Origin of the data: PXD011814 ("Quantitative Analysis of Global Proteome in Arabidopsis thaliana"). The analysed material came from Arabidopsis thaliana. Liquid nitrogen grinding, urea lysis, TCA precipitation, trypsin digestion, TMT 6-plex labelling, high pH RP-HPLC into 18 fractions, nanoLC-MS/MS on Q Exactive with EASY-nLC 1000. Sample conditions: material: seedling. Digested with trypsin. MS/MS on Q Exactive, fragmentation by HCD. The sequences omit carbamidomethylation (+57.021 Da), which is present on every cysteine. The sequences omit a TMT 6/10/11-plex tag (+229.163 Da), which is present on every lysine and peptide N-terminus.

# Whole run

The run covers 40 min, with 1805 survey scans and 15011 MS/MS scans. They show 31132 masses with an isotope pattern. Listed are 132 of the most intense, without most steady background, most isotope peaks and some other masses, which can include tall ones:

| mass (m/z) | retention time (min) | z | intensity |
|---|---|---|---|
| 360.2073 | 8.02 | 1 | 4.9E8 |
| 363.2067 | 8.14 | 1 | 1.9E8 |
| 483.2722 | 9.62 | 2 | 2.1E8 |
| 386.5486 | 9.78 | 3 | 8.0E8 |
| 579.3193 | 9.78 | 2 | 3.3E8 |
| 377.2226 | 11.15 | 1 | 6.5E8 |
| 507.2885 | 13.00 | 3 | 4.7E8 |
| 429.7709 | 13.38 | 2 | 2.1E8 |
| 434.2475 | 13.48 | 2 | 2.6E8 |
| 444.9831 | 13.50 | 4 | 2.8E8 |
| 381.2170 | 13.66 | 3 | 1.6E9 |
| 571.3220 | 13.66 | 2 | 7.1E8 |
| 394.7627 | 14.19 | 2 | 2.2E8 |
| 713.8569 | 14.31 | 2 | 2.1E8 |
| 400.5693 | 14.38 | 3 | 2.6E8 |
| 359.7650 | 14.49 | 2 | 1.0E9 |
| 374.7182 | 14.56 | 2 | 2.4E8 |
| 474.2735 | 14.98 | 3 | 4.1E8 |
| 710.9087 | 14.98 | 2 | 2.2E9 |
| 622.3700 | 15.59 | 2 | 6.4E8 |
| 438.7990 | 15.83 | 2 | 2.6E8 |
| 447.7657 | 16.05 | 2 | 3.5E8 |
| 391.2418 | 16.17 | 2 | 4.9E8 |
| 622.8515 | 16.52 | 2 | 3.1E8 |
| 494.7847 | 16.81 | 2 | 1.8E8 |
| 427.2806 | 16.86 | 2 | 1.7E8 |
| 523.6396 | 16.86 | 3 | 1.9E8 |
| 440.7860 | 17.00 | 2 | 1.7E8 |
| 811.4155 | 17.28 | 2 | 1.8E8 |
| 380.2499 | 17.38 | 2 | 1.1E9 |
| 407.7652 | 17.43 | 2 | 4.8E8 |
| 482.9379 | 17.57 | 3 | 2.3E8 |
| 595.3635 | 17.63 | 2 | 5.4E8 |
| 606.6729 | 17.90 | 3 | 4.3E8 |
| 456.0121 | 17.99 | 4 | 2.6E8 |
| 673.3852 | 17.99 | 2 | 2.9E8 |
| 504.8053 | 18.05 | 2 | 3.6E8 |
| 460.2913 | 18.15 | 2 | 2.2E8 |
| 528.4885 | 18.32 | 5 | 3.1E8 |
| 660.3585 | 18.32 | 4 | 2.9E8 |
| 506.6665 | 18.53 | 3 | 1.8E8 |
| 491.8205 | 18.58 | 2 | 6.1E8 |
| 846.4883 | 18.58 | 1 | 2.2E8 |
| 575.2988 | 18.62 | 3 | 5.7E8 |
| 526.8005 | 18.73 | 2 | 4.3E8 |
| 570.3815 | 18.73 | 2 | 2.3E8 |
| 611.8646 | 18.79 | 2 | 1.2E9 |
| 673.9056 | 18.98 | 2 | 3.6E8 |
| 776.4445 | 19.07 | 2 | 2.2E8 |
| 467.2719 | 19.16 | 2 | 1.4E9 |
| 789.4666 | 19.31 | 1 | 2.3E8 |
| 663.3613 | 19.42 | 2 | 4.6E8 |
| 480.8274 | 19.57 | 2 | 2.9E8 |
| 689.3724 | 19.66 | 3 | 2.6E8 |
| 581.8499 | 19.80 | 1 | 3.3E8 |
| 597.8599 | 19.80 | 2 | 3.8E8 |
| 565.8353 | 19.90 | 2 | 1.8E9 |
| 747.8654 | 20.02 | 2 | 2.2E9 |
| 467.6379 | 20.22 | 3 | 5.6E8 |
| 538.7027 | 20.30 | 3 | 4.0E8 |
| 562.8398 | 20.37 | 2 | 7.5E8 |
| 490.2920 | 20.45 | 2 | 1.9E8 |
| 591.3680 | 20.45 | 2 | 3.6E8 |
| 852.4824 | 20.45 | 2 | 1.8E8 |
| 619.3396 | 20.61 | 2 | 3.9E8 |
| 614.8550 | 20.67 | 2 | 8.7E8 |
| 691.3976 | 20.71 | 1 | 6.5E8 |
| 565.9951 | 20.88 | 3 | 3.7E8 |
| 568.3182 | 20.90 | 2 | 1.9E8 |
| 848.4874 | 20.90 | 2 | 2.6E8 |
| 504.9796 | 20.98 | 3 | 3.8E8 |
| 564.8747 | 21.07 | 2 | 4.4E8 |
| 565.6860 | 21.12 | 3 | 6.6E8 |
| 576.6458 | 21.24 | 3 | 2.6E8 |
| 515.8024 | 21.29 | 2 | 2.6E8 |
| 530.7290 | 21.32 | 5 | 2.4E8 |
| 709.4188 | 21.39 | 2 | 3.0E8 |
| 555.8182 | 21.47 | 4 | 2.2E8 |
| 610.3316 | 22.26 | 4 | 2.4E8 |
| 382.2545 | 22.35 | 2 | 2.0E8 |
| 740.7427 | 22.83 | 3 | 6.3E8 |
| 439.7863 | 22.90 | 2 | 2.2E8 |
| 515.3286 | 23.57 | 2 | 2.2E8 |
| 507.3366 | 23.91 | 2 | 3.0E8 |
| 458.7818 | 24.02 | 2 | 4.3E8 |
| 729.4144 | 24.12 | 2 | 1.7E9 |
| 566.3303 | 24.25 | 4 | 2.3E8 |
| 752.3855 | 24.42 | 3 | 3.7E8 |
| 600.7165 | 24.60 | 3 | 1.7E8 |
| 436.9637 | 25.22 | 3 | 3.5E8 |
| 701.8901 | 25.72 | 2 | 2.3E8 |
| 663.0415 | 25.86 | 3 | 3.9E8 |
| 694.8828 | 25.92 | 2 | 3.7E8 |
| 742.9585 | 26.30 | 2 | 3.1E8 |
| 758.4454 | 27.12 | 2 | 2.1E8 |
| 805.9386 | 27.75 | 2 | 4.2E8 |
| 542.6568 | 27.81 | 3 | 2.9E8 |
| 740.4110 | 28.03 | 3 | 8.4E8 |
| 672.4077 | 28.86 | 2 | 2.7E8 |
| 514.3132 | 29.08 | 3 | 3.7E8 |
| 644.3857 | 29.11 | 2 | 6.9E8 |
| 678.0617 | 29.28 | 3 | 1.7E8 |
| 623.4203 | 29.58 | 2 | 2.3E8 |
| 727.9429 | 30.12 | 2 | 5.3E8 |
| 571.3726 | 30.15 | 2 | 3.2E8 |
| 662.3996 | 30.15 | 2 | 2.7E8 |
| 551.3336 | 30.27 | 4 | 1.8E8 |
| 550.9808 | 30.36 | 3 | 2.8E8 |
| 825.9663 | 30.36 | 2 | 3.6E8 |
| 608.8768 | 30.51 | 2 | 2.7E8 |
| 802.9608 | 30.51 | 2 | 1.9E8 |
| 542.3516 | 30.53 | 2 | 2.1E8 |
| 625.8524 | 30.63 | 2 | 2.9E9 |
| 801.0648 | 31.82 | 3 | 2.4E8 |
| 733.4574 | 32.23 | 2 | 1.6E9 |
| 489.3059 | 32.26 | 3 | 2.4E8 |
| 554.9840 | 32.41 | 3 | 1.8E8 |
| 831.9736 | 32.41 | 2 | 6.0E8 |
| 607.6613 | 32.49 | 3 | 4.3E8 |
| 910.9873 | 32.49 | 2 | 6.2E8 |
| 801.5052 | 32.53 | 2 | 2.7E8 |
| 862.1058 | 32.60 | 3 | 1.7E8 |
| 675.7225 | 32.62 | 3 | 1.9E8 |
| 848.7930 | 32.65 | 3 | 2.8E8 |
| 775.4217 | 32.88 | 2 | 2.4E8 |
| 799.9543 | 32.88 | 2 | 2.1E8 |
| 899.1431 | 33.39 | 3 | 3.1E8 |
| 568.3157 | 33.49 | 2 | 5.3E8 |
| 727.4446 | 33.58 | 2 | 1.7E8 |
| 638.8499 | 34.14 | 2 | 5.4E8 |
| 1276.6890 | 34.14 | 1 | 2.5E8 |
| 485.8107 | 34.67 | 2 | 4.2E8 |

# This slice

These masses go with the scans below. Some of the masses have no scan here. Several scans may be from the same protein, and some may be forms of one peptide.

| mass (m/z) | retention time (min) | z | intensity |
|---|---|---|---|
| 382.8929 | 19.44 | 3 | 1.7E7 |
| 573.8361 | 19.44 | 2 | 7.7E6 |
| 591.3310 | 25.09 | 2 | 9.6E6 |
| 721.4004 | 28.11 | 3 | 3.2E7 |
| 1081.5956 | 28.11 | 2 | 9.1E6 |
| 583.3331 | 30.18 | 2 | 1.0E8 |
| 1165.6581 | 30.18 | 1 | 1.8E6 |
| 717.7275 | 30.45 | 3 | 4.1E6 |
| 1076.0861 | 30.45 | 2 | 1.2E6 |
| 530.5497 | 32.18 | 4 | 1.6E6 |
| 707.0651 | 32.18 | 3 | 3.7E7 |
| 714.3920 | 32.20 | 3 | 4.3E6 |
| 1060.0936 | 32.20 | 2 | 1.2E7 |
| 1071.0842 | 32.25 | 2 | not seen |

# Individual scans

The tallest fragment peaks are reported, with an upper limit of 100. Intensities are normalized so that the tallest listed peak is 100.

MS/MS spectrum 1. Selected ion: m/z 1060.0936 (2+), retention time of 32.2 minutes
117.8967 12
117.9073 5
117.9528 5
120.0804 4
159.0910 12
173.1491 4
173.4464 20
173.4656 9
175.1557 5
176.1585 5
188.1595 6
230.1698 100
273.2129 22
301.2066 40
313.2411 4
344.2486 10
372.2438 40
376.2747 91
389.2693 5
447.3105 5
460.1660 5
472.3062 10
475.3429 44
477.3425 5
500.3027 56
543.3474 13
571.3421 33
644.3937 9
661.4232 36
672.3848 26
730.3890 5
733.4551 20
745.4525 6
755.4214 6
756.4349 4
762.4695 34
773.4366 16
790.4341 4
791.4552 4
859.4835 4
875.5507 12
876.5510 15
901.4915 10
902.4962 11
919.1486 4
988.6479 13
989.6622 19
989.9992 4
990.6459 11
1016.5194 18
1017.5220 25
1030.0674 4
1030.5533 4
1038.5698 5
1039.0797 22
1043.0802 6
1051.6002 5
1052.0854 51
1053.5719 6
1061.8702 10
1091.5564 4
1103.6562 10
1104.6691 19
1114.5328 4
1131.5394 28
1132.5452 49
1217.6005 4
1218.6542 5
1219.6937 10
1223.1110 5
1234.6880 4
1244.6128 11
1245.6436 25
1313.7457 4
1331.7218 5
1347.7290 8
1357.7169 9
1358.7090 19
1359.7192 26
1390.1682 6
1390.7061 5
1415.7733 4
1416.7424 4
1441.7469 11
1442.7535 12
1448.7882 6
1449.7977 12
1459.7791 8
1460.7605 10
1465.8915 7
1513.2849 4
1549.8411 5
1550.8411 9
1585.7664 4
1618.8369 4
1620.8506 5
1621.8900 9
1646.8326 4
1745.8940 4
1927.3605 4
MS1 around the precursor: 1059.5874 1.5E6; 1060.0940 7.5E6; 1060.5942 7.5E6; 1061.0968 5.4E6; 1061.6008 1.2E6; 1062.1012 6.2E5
Proposed peptide: AAQATTQDDLLTWVK [confident]
Labelled peaks: whole tag (230.1698), y1 (376.2747), b3 (500.3027), y2 (475.3429), b2 (372.2438), b1 (301.2066), y3 (661.4232), y4 (762.4695), b4 (571.3421), b9 (1131.5394), b5 (672.3848), a1 (273.2129), b8 (1016.5194), b6 (773.4366), y6 (988.6479), a4 (543.3474), y5 (875.5507), imm(W) (159.0910), b12-NH3 isotope (1442.7535), b10 (1244.6128), b7 isotope (902.4962), b12-NH3 (1441.7469), y7 (1103.6562), a3 (472.3062), b7 (901.4915), a2 (344.2486), b11 (1357.7169), y3-NH3 (644.3937), y4-NH3 (745.4525), b6-H2O (755.4214), int(TQDD) (460.1660), b9-NH3 (1114.5328)

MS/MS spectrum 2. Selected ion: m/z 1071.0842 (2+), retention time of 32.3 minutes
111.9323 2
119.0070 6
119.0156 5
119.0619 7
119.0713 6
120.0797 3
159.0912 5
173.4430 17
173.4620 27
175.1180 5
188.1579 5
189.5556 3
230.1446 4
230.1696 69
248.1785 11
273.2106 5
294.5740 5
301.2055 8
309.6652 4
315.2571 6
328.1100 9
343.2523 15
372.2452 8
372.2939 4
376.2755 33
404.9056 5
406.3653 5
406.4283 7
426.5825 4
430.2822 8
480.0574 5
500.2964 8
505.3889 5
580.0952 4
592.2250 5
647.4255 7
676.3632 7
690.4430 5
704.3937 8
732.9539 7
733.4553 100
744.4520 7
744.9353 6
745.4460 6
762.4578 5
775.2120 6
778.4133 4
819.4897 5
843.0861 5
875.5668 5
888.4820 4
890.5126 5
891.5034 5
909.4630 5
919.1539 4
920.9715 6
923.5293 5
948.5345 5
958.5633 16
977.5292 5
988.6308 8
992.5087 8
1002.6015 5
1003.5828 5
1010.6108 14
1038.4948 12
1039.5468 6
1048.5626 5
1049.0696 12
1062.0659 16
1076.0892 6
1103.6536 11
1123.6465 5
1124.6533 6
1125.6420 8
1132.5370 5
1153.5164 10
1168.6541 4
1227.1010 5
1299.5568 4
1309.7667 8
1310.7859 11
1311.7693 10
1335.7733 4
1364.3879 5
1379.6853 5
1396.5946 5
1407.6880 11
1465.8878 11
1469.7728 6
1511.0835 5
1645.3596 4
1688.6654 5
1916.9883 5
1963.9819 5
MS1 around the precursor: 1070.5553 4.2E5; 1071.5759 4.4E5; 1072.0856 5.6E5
Relative to scan 1, the neutral mass is about 21.98 Da heavier. Shared peaks include scan 1's b1, b2, b3, y1, y4, y6 and y7. Moved by the same mass: that scan's b8 to 1038.4948, b9 to 1153.5164, b11 to 1379.6853.
Proposed peptide: AAQATTQDDLLTWVK with a sodium ion in place of a proton (+21.982 Da); the site is not settled [fairly confident]
Labelled peaks: whole tag (230.1696), y1 (376.2755), precursor-H2O++ (1062.0659), b8 (1038.4948), y7 (1103.6536), b9 (1153.5164), y6 (988.6308), b2 (372.2452), b1 (301.2055), b3 (500.2964), y9-NH3++ (676.3632), y4-H2O (744.4520), y4-NH3 (745.4460), y14++ (920.9715), y10 (1469.7728), a1 (273.2106), b11 (1379.6853), imm(W) (159.0912), y4 (762.4578)

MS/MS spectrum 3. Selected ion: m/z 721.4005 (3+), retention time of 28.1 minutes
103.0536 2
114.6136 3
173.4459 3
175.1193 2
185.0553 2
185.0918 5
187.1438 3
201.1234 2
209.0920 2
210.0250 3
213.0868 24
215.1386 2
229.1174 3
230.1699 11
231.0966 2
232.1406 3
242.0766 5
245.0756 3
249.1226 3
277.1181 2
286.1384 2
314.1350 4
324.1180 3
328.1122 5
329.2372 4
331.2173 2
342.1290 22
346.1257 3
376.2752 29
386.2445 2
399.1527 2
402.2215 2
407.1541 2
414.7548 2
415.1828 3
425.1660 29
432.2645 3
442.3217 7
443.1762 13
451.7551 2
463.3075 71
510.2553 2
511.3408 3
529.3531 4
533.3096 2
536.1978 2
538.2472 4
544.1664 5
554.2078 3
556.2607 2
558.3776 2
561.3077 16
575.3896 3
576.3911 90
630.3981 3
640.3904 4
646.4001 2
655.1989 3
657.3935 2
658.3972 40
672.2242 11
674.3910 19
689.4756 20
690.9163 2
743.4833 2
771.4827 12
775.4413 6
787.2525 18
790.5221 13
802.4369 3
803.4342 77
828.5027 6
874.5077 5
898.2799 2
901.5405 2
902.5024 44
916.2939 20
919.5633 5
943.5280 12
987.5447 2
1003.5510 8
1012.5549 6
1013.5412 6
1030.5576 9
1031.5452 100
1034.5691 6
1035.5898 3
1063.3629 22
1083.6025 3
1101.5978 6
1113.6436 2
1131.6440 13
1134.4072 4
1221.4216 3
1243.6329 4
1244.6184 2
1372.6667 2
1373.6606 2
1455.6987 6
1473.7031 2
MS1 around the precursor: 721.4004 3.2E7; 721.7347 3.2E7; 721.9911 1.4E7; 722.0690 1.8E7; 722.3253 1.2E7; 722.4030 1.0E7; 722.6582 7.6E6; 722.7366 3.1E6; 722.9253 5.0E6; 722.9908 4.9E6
Proposed peptide: TTELEVEPDETILSK [confident]
Labelled peaks: b7 (1031.5452), y3 (576.3911), b5 (803.4342), y2 (463.3075), b6 (902.5024), y1 (376.2752), int(PD) (213.0868), int(EPD) (342.1290), y4 (689.4756), b4 (674.3910), b3 (561.3077), y8 (1131.6440), y5 (790.5221), int(PDET) (443.1762), whole tag (230.1699), a7 (1003.5510), b11-H2O (1455.6987), a5 (775.4413), b7-H2O (1013.5412), int(DET-H2O) (328.1122), int(PD-CO) (185.0918), y6 (919.5633), a6 (874.5077), b9 (1243.6329), int(DE) (245.0756), int(TI-CO) (187.1438), int(EPD-H2O) (324.1180), int(DET) (346.1257), b2 (432.2645), int(EV) (229.1174), b1 (331.2173), y3-H2O (558.3776), y8-H2O (1113.6436), b10 isotope (1373.6606), int(PDETI) (556.2607), b10 (1372.6667), b11 (1473.7031), a4 (646.4001), int(TE) (231.0966), int(LS) (201.1234), a3 (533.3096), int(TI) (215.1386)

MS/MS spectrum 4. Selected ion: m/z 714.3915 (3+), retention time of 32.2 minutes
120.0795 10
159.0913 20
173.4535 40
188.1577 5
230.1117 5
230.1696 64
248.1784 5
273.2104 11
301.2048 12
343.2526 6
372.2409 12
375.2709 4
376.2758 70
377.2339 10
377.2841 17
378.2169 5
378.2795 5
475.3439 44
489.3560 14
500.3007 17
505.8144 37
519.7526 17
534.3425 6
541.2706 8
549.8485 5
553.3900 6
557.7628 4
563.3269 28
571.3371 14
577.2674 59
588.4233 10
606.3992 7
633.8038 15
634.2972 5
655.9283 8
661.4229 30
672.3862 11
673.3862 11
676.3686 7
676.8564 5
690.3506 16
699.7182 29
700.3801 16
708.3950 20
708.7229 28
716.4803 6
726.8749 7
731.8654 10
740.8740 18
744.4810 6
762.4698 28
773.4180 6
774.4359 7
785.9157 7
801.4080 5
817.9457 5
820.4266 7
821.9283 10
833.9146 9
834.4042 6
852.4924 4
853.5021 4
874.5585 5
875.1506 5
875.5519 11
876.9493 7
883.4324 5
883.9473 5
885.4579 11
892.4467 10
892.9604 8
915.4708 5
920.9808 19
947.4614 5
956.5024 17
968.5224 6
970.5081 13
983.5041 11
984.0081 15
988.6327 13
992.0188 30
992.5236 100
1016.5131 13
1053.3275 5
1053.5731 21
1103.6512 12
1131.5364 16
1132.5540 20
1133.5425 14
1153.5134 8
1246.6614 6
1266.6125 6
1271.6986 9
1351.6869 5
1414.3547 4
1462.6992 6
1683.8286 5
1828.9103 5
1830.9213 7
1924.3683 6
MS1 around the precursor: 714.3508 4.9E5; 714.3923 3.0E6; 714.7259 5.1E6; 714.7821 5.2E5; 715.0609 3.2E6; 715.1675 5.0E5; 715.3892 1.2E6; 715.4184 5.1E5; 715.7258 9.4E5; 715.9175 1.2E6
Same neutral mass as scan 2, at another charge and at about the same time. A modification may sit on another residue here, which would move the fragments between the two sites. Recurring here: that scan's b1, b2, b3, b9, y1, y4, y6 and y14++.
Proposed peptide: AAQATTQDDLLTWVK plus a sodium ion in place of a proton (+21.982 Da), site not determined [fairly confident]
Labelled peaks: y1 (376.2758), whole tag (230.1696), y2 (475.3439), y3 (661.4229), y7++ (563.3269), y4 (762.4698), precursor-NH3+++ (708.7229), imm(W) (159.0913), precursor-H2O+++ (708.3950), y14++ (920.9808), b3 (500.3007), b4 (571.3371), y6 (988.6327), b8 (1016.5131), b2 (372.2409), b1 (301.2048), a1 (273.2104), y5 (875.5519), y13++ (885.4579), b5 (672.3862), b9 (1153.5134), y11++ (785.9157), y10-NH3++ (726.8749), y13-NH3++ (876.9493), b10 (1266.6125), y9-NH3 (1351.6869)

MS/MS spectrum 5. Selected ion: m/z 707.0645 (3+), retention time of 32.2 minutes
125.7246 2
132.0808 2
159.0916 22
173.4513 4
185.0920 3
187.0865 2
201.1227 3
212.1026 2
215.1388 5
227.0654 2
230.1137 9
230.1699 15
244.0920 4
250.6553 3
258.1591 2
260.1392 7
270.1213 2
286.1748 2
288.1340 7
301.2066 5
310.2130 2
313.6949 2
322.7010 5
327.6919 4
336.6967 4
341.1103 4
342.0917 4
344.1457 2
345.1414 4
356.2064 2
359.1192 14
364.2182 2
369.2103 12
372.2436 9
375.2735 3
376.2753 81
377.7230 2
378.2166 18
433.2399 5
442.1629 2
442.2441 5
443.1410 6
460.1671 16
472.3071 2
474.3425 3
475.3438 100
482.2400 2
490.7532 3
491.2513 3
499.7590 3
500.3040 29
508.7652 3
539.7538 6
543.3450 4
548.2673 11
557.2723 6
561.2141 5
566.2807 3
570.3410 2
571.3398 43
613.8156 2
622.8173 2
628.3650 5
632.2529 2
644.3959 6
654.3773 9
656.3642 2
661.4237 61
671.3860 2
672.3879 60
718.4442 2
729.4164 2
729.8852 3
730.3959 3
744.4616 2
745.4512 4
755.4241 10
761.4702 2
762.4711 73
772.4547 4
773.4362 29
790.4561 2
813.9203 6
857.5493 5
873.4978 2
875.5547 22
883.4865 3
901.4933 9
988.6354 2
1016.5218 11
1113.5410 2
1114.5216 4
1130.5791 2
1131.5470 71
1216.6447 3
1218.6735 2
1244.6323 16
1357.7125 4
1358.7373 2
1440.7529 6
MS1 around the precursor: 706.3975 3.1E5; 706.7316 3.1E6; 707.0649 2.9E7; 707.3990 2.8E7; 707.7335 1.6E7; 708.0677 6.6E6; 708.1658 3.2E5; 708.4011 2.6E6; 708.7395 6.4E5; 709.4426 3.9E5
The same neutral mass as scan 1, at another charge and at about the same time. Recurring here: scan 1's b10, b11, y1, y2, y3, y4, y5 and y6.
Proposed peptide: AAQATTQDDLLTWVK [confident]
Labelled peaks: y2 (475.3438), y1 (376.2753), y4 (762.4711), b9 (1131.5470), y3 (661.4237), b5 (672.3879), b4 (571.3398), b3 (500.3040), b6 (773.4362), imm(W) (159.0916), y5 (875.5547), b10 (1244.6323), int(TQDD) (460.1671), whole tag (230.1699), int(QDD) (359.1192), b8 (1016.5218), b6-H2O (755.4241), int(TQ) (230.1137), b2 (372.2436), b5-H2O (654.3773), b7 (901.4933), int(TW-CO) (260.1392), int(TW) (288.1340), b12-H2O (1440.7529), y3-NH3 (644.3959), y5-H2O (857.5493), y3-NH3++ (322.7010), int(LT) (215.1388), b1 (301.2066), int(TQD) (345.1414), b9-NH3 (1114.5216), int(QD) (244.0920), b11 (1357.7125), y4-NH3 (745.4512), a4 (543.3450), b7-H2O (883.4865), a3 (472.3071), y4-H2O (744.4616), y6 (988.6354), int(TW-H2O) (270.1213), int(DDL) (344.1457), int(TQ-H2O) (212.1026), b9-H2O (1113.5410), a7 (873.4978)

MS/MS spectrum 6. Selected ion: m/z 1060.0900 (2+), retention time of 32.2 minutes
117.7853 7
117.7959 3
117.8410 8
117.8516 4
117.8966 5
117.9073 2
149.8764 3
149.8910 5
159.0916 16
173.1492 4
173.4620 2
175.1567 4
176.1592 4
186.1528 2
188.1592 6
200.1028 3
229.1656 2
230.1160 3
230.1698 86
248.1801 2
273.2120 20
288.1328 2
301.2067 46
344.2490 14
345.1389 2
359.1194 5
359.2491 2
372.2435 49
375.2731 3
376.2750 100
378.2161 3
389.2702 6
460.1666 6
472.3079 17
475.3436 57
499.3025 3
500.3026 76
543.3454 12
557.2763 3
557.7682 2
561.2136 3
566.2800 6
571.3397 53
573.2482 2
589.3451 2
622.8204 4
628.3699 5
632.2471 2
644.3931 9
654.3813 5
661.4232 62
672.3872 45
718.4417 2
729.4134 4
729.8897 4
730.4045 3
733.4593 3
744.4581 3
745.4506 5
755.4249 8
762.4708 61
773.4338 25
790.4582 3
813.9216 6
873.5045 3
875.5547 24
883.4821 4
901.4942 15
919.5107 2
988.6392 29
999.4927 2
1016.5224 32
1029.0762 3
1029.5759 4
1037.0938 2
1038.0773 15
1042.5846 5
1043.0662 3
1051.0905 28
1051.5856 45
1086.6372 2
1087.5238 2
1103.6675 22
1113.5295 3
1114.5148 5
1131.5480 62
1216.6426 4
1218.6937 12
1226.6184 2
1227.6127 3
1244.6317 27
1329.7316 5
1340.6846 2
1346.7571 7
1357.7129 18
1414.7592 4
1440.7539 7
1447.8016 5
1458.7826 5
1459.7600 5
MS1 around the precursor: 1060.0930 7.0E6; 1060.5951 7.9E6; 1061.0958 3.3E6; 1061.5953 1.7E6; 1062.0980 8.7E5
The same neutral mass as scan 5, in a different charge state and at about the same time. Shared peaks include scan 5's b10, b11, y1, y2, y3, y4, y5 and y6.
Proposed peptide: AAQATTQDDLLTWVK [confident]
Labelled peaks: y1 (376.2750), whole tag (230.1698), b3 (500.3026), y3 (661.4232), b9 (1131.5480), y4 (762.4708), y2 (475.3436), b4 (571.3397), b2 (372.2435), b1 (301.2067), precursor-NH3++ (1051.5856), b5 (672.3872), b8 (1016.5224), y6 (988.6392), precursor-H2O++ (1051.0905), b10 (1244.6317), b6 (773.4338), y5 (875.5547), y7 (1103.6675), a1 (273.2120), b11 (1357.7129), a3 (472.3079), imm(W) (159.0916), b7 (901.4942), a2 (344.2490), a4 (543.3454), y8 (1218.6937), y3-NH3 (644.3931), b6-H2O (755.4249), y9 (1346.7571), b12-H2O (1440.7539), int(TQDD) (460.1666), y10 (1447.8016), int(QDD) (359.1194), y4-NH3 (745.4506), y9-NH3 (1329.7316), b9-NH3 (1114.5148), b5-H2O (654.3813), b7-H2O (883.4821), a10 (1216.6426), a7 (873.5045), int(AQ) (200.1028), y4-H2O (744.4581), b10-NH3 (1227.6127), b9-H2O (1113.5295), int(TW) (288.1328), b10-H2O (1226.6184), b11-NH3 (1340.6846), y7-NH3 (1086.6372), int(TQD) (345.1389), y1-NH3 (359.2491), b8-NH3 (999.4927)

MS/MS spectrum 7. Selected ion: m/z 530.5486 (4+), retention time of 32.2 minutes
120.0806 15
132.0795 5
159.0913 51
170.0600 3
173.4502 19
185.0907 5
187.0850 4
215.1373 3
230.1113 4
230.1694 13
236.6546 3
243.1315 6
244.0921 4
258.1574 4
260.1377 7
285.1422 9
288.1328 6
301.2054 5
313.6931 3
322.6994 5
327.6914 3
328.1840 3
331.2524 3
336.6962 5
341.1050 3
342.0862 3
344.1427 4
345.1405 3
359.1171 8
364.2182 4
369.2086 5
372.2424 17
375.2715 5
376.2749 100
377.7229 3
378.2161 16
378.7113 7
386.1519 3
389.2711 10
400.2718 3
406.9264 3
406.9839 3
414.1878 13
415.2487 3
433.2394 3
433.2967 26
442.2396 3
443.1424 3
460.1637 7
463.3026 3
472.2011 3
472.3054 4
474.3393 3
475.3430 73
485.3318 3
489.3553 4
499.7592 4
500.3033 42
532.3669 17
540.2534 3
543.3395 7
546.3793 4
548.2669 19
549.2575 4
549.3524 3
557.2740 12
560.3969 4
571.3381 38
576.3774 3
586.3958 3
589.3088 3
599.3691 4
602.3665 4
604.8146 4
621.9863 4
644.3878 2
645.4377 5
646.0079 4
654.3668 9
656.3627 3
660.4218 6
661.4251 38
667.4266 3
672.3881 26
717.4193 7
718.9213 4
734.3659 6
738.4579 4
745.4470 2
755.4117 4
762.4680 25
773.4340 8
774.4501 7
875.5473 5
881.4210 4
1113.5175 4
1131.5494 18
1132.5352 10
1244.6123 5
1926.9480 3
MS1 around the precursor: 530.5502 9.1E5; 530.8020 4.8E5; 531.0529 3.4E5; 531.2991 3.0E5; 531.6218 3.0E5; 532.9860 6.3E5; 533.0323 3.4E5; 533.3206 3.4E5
Same neutral mass as scan 6, at another charge and at about the same time. Recurring here: that scan's b6, b9, b10, y1, y2, y3, y4 and y5.
Proposed peptide: AAQATTQDDLLTWVK [confident]
Labelled peaks: y1 (376.2749), y2 (475.3430), imm(W) (159.0913), b3 (500.3033), y3 (661.4251), b4 (571.3381), b5 (672.3881), y4 (762.4680), b9 (1131.5494), b2 (372.2424), whole tag (230.1694), b5-H2O (654.3668), int(QDD) (359.1171), b6 (773.4340), y7-H2O++ (543.3395), int(TQDD) (460.1637), int(TW-CO) (260.1377), int(TW) (288.1328), y3-NH3++ (322.6994), y5 (875.5473), b10 (1244.6123), b1 (301.2054), int(TQ) (230.1113), b6-H2O (755.4117), a3 (472.3054), int(DDL) (344.1427), int(QD) (244.0921), b9-H2O (1113.5175), int(TQD) (345.1405), int(QDDL) (472.2011), int(LT) (215.1373), y3-NH3 (644.3878), y4-NH3 (745.4470)

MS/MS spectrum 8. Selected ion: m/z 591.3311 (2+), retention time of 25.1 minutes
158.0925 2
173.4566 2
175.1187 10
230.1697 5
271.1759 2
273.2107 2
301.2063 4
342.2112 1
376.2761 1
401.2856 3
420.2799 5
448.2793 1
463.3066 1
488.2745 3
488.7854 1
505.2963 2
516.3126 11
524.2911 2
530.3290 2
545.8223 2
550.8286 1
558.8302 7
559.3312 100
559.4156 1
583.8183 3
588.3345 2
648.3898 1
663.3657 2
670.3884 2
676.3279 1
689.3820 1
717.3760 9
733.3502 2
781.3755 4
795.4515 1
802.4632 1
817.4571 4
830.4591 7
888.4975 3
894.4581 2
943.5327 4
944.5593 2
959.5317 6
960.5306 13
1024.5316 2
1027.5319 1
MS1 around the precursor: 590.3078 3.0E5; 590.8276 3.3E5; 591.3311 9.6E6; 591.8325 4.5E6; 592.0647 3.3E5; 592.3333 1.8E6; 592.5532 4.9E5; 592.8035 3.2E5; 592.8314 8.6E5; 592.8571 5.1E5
Proposed peptide: AFGM[+15.9949]ELLR [confident]
Labelled peaks: precursor-CH4SO++ (559.3312), y1 (175.1187), b5-CH4SO (717.3760), b6-CH4SO (830.4591), whole tag (230.1697), a2 (420.2799), y7-CH4SO (817.4571), b5 (781.3755), b1 (301.2063), y3 (401.2856), b3 (505.2963), y2-NH3 (271.1759), y4 (530.3290), b4-CH4SO (588.3345), b6 (894.4581), a1 (273.2107), y1-NH3 (158.0925), y6-CH4SO (670.3884), b2 (448.2793)

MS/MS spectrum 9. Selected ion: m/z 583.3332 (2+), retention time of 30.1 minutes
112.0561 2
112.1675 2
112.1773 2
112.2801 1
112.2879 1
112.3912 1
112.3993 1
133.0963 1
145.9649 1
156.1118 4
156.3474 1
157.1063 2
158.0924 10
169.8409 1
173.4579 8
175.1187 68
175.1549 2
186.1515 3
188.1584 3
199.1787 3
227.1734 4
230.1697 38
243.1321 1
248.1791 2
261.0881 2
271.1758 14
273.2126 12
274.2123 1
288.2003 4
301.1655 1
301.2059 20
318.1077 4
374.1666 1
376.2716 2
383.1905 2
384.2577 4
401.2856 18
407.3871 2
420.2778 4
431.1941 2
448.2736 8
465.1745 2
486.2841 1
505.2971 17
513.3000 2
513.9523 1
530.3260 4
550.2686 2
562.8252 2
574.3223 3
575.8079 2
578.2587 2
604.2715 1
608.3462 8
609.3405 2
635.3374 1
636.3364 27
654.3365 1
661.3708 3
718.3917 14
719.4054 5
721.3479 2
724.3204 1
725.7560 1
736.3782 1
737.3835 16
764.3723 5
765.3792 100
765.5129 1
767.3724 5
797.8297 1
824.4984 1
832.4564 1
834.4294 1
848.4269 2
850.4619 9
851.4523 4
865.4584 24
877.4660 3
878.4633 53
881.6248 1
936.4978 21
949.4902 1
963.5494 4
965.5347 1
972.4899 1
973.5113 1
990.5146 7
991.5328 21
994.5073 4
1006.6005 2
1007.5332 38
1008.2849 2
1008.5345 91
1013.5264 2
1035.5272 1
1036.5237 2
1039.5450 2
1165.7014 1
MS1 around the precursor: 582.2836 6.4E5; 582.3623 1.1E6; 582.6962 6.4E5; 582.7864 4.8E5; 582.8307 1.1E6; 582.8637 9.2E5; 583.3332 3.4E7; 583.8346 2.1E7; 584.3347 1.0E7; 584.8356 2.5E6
Compared with scan 8, the neutral mass is about 16.00 Da lighter. Shared peaks include that scan's b1, b2, b3, y1, y3 and y4. Shifted by that mass: that scan's b5 to 765.3792, b6 to 878.4633.
Proposed peptide: AFGMELLR [confident]
Labelled peaks: b5 (765.3792), y1 (175.1187), b6 (878.4633), whole tag (230.1697), b4 (636.3364), y7 (865.4584), b1 (301.2059), y3 (401.2856), b3 (505.2971), a5 (737.3835), y6 (718.3917), y2-NH3 (271.1758), a1 (273.2126), y1-NH3 (158.0924), a6 (850.4619), b2 (448.2736), a4 (608.3462), y3-NH3 (384.2577), a2 (420.2778), y2 (288.2003), int(LL) (227.1734), y4 (530.3260), precursor-H2O++ (574.3223), y5 (661.3708), int(LL-CO) (199.1787), int(GMEL) (431.1941), int(ME) (261.0881), y7-NH3 (848.4269), y1-H2O (157.1063), y4-NH3 (513.3000), int(EL) (243.1321)

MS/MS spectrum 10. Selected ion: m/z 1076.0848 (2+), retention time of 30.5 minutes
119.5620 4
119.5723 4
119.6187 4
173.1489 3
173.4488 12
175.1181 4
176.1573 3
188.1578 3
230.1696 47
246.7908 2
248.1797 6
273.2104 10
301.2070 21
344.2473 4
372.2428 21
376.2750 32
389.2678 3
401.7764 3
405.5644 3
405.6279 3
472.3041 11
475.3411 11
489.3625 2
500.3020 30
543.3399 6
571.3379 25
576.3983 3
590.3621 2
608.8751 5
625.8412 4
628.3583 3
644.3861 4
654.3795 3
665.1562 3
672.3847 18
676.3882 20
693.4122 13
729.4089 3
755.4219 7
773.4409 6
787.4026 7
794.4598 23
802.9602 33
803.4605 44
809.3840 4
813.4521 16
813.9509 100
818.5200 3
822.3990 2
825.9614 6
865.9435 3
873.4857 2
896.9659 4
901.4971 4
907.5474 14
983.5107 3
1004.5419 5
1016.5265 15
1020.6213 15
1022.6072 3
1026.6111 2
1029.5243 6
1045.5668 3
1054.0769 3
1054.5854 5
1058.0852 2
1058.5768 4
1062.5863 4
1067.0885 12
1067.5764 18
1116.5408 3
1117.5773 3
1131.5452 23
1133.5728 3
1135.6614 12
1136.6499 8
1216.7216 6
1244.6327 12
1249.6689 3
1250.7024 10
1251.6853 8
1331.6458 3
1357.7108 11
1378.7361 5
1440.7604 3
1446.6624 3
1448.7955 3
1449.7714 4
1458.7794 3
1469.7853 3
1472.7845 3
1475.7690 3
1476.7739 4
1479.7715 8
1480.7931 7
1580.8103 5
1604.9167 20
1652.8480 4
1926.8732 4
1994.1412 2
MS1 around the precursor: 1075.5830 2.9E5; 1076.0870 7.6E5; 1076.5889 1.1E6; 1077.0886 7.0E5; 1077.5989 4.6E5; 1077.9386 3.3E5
Compared with scan 1, this peptide measures about 31.98 Da heavier. Recurring here: that scan's b6, b7, b8, b9, b10, b11, y1 and y2. Moved by the same mass: that scan's y3 to 693.4122, y4 to 794.4598, y5 to 907.5474, y6 to 1020.6213, y7 to 1135.6614.
Proposed peptide: AAQATTQDDLLTW[+31.9898]VK [fairly confident]
Labelled peaks: whole tag (230.1696), y1 (376.2750), b3 (500.3020), b4 (571.3379), b9 (1131.5452), y4 (794.4598), b1 (301.2070), b2 (372.2428), y3-NH3 (676.3882), precursor-NH3++ (1067.5764), b5 (672.3847), y6 (1020.6213), b8 (1016.5265), y5 (907.5474), y3 (693.4122), y7 (1135.6614), precursor-H2O++ (1067.0885), b10 (1244.6327), y2 (475.3411), b11 (1357.7108), a3 (472.3041), y8 (1250.7024), a1 (273.2104), y10 (1479.7715), b6-H2O (755.4219), b6 (773.4409), y11 (1580.8103), y9 (1378.7361), b7 (901.4971), a2 (344.2473), y8++ (625.8412), b12-H2O (1440.7604), b5-H2O (654.3795), b12 (1458.7794)

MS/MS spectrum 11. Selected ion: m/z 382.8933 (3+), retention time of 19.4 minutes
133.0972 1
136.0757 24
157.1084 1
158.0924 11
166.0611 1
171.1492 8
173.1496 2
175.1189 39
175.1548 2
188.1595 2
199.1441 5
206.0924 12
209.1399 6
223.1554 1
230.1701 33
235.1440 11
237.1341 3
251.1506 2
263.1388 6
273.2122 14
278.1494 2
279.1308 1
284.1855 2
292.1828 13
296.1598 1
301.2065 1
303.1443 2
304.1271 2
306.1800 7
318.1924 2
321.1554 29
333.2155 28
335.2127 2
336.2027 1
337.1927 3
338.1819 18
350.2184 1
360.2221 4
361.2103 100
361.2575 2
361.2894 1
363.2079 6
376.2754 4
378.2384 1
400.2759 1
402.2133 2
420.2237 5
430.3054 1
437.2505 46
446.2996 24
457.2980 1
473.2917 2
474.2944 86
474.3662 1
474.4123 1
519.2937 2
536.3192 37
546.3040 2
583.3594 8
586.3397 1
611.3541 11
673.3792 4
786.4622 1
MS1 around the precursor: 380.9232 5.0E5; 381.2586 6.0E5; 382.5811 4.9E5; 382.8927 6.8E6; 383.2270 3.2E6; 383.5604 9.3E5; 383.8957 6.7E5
Proposed peptide: MLHVVYR [confident]
Labelled peaks: b1 (361.2103), b2 (474.2944), y3 (437.2505), y1 (175.1189), y4 (536.3192), whole tag (230.1701), y2-NH3 (321.1554), a1 (333.2155), imm(Y) (136.0757), a2 (446.2996), y2 (338.1819), int(VY-CO) (235.1440), y1-NH3 (158.0924), b3 (611.3541), a3 (583.3594), int(VV-CO) (171.1492), b3++ (306.1800), int(VY) (263.1388), int(HV-CO) (209.1399), y3-NH3 (420.2237), int(VV) (199.1441), y5 (673.3792), int(HV) (237.1341), y5++ (337.1927), y4-NH3 (519.2937), int(LH) (251.1506), int(LH-CO) (223.1554), y6 (786.4622), int(HVV) (336.2027), int(LHV) (350.2184), y1-H2O (157.1084)

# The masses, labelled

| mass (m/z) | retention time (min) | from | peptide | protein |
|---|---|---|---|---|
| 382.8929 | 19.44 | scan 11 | MLHVVYR | At1g67280 |
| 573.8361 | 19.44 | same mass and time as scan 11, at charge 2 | MLHVVYR | At1g67280 |
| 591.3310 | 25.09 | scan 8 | AFGM[+15.9949]ELLR | At1g67280 |
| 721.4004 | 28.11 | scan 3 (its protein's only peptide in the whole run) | TTELEVEPDETILSK | FDC1 (rests on one peptide) |
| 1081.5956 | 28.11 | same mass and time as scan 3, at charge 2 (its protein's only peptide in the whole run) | TTELEVEPDETILSK | FDC1 (rests on one peptide) |
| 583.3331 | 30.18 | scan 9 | AFGMELLR | At1g67280 |
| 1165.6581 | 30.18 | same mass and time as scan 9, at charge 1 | AFGMELLR | At1g67280 |
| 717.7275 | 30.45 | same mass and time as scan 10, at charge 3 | AAQATTQDDLLTW[+31.9898]VK | At1g67280 |
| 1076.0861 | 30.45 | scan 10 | AAQATTQDDLLTW[+31.9898]VK | At1g67280 |
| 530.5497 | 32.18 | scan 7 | AAQATTQDDLLTWVK | At1g67280 |
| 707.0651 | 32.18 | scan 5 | AAQATTQDDLLTWVK | At1g67280 |
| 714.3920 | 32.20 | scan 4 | AAQATTQDDLLTWVK with a sodium ion in place of a proton (+21.982 Da) (unlocalised) | At1g67280 |
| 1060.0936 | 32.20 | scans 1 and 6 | AAQATTQDDLLTWVK | At1g67280 |
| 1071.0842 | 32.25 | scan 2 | AAQATTQDDLLTWVK plus a sodium ion in place of a proton (+21.982 Da), site not determined | At1g67280 |

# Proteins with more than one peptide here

- Scans 1, 2, 4, 5, 6, 7, 8, 9, 10 and 11: 3 peptides of Probable lactoylglutathione lyase, chloroplastic (At1g67280, Q8W593). These scans cover residues 69-83, 89-95 and 239-246 of its 350 residues.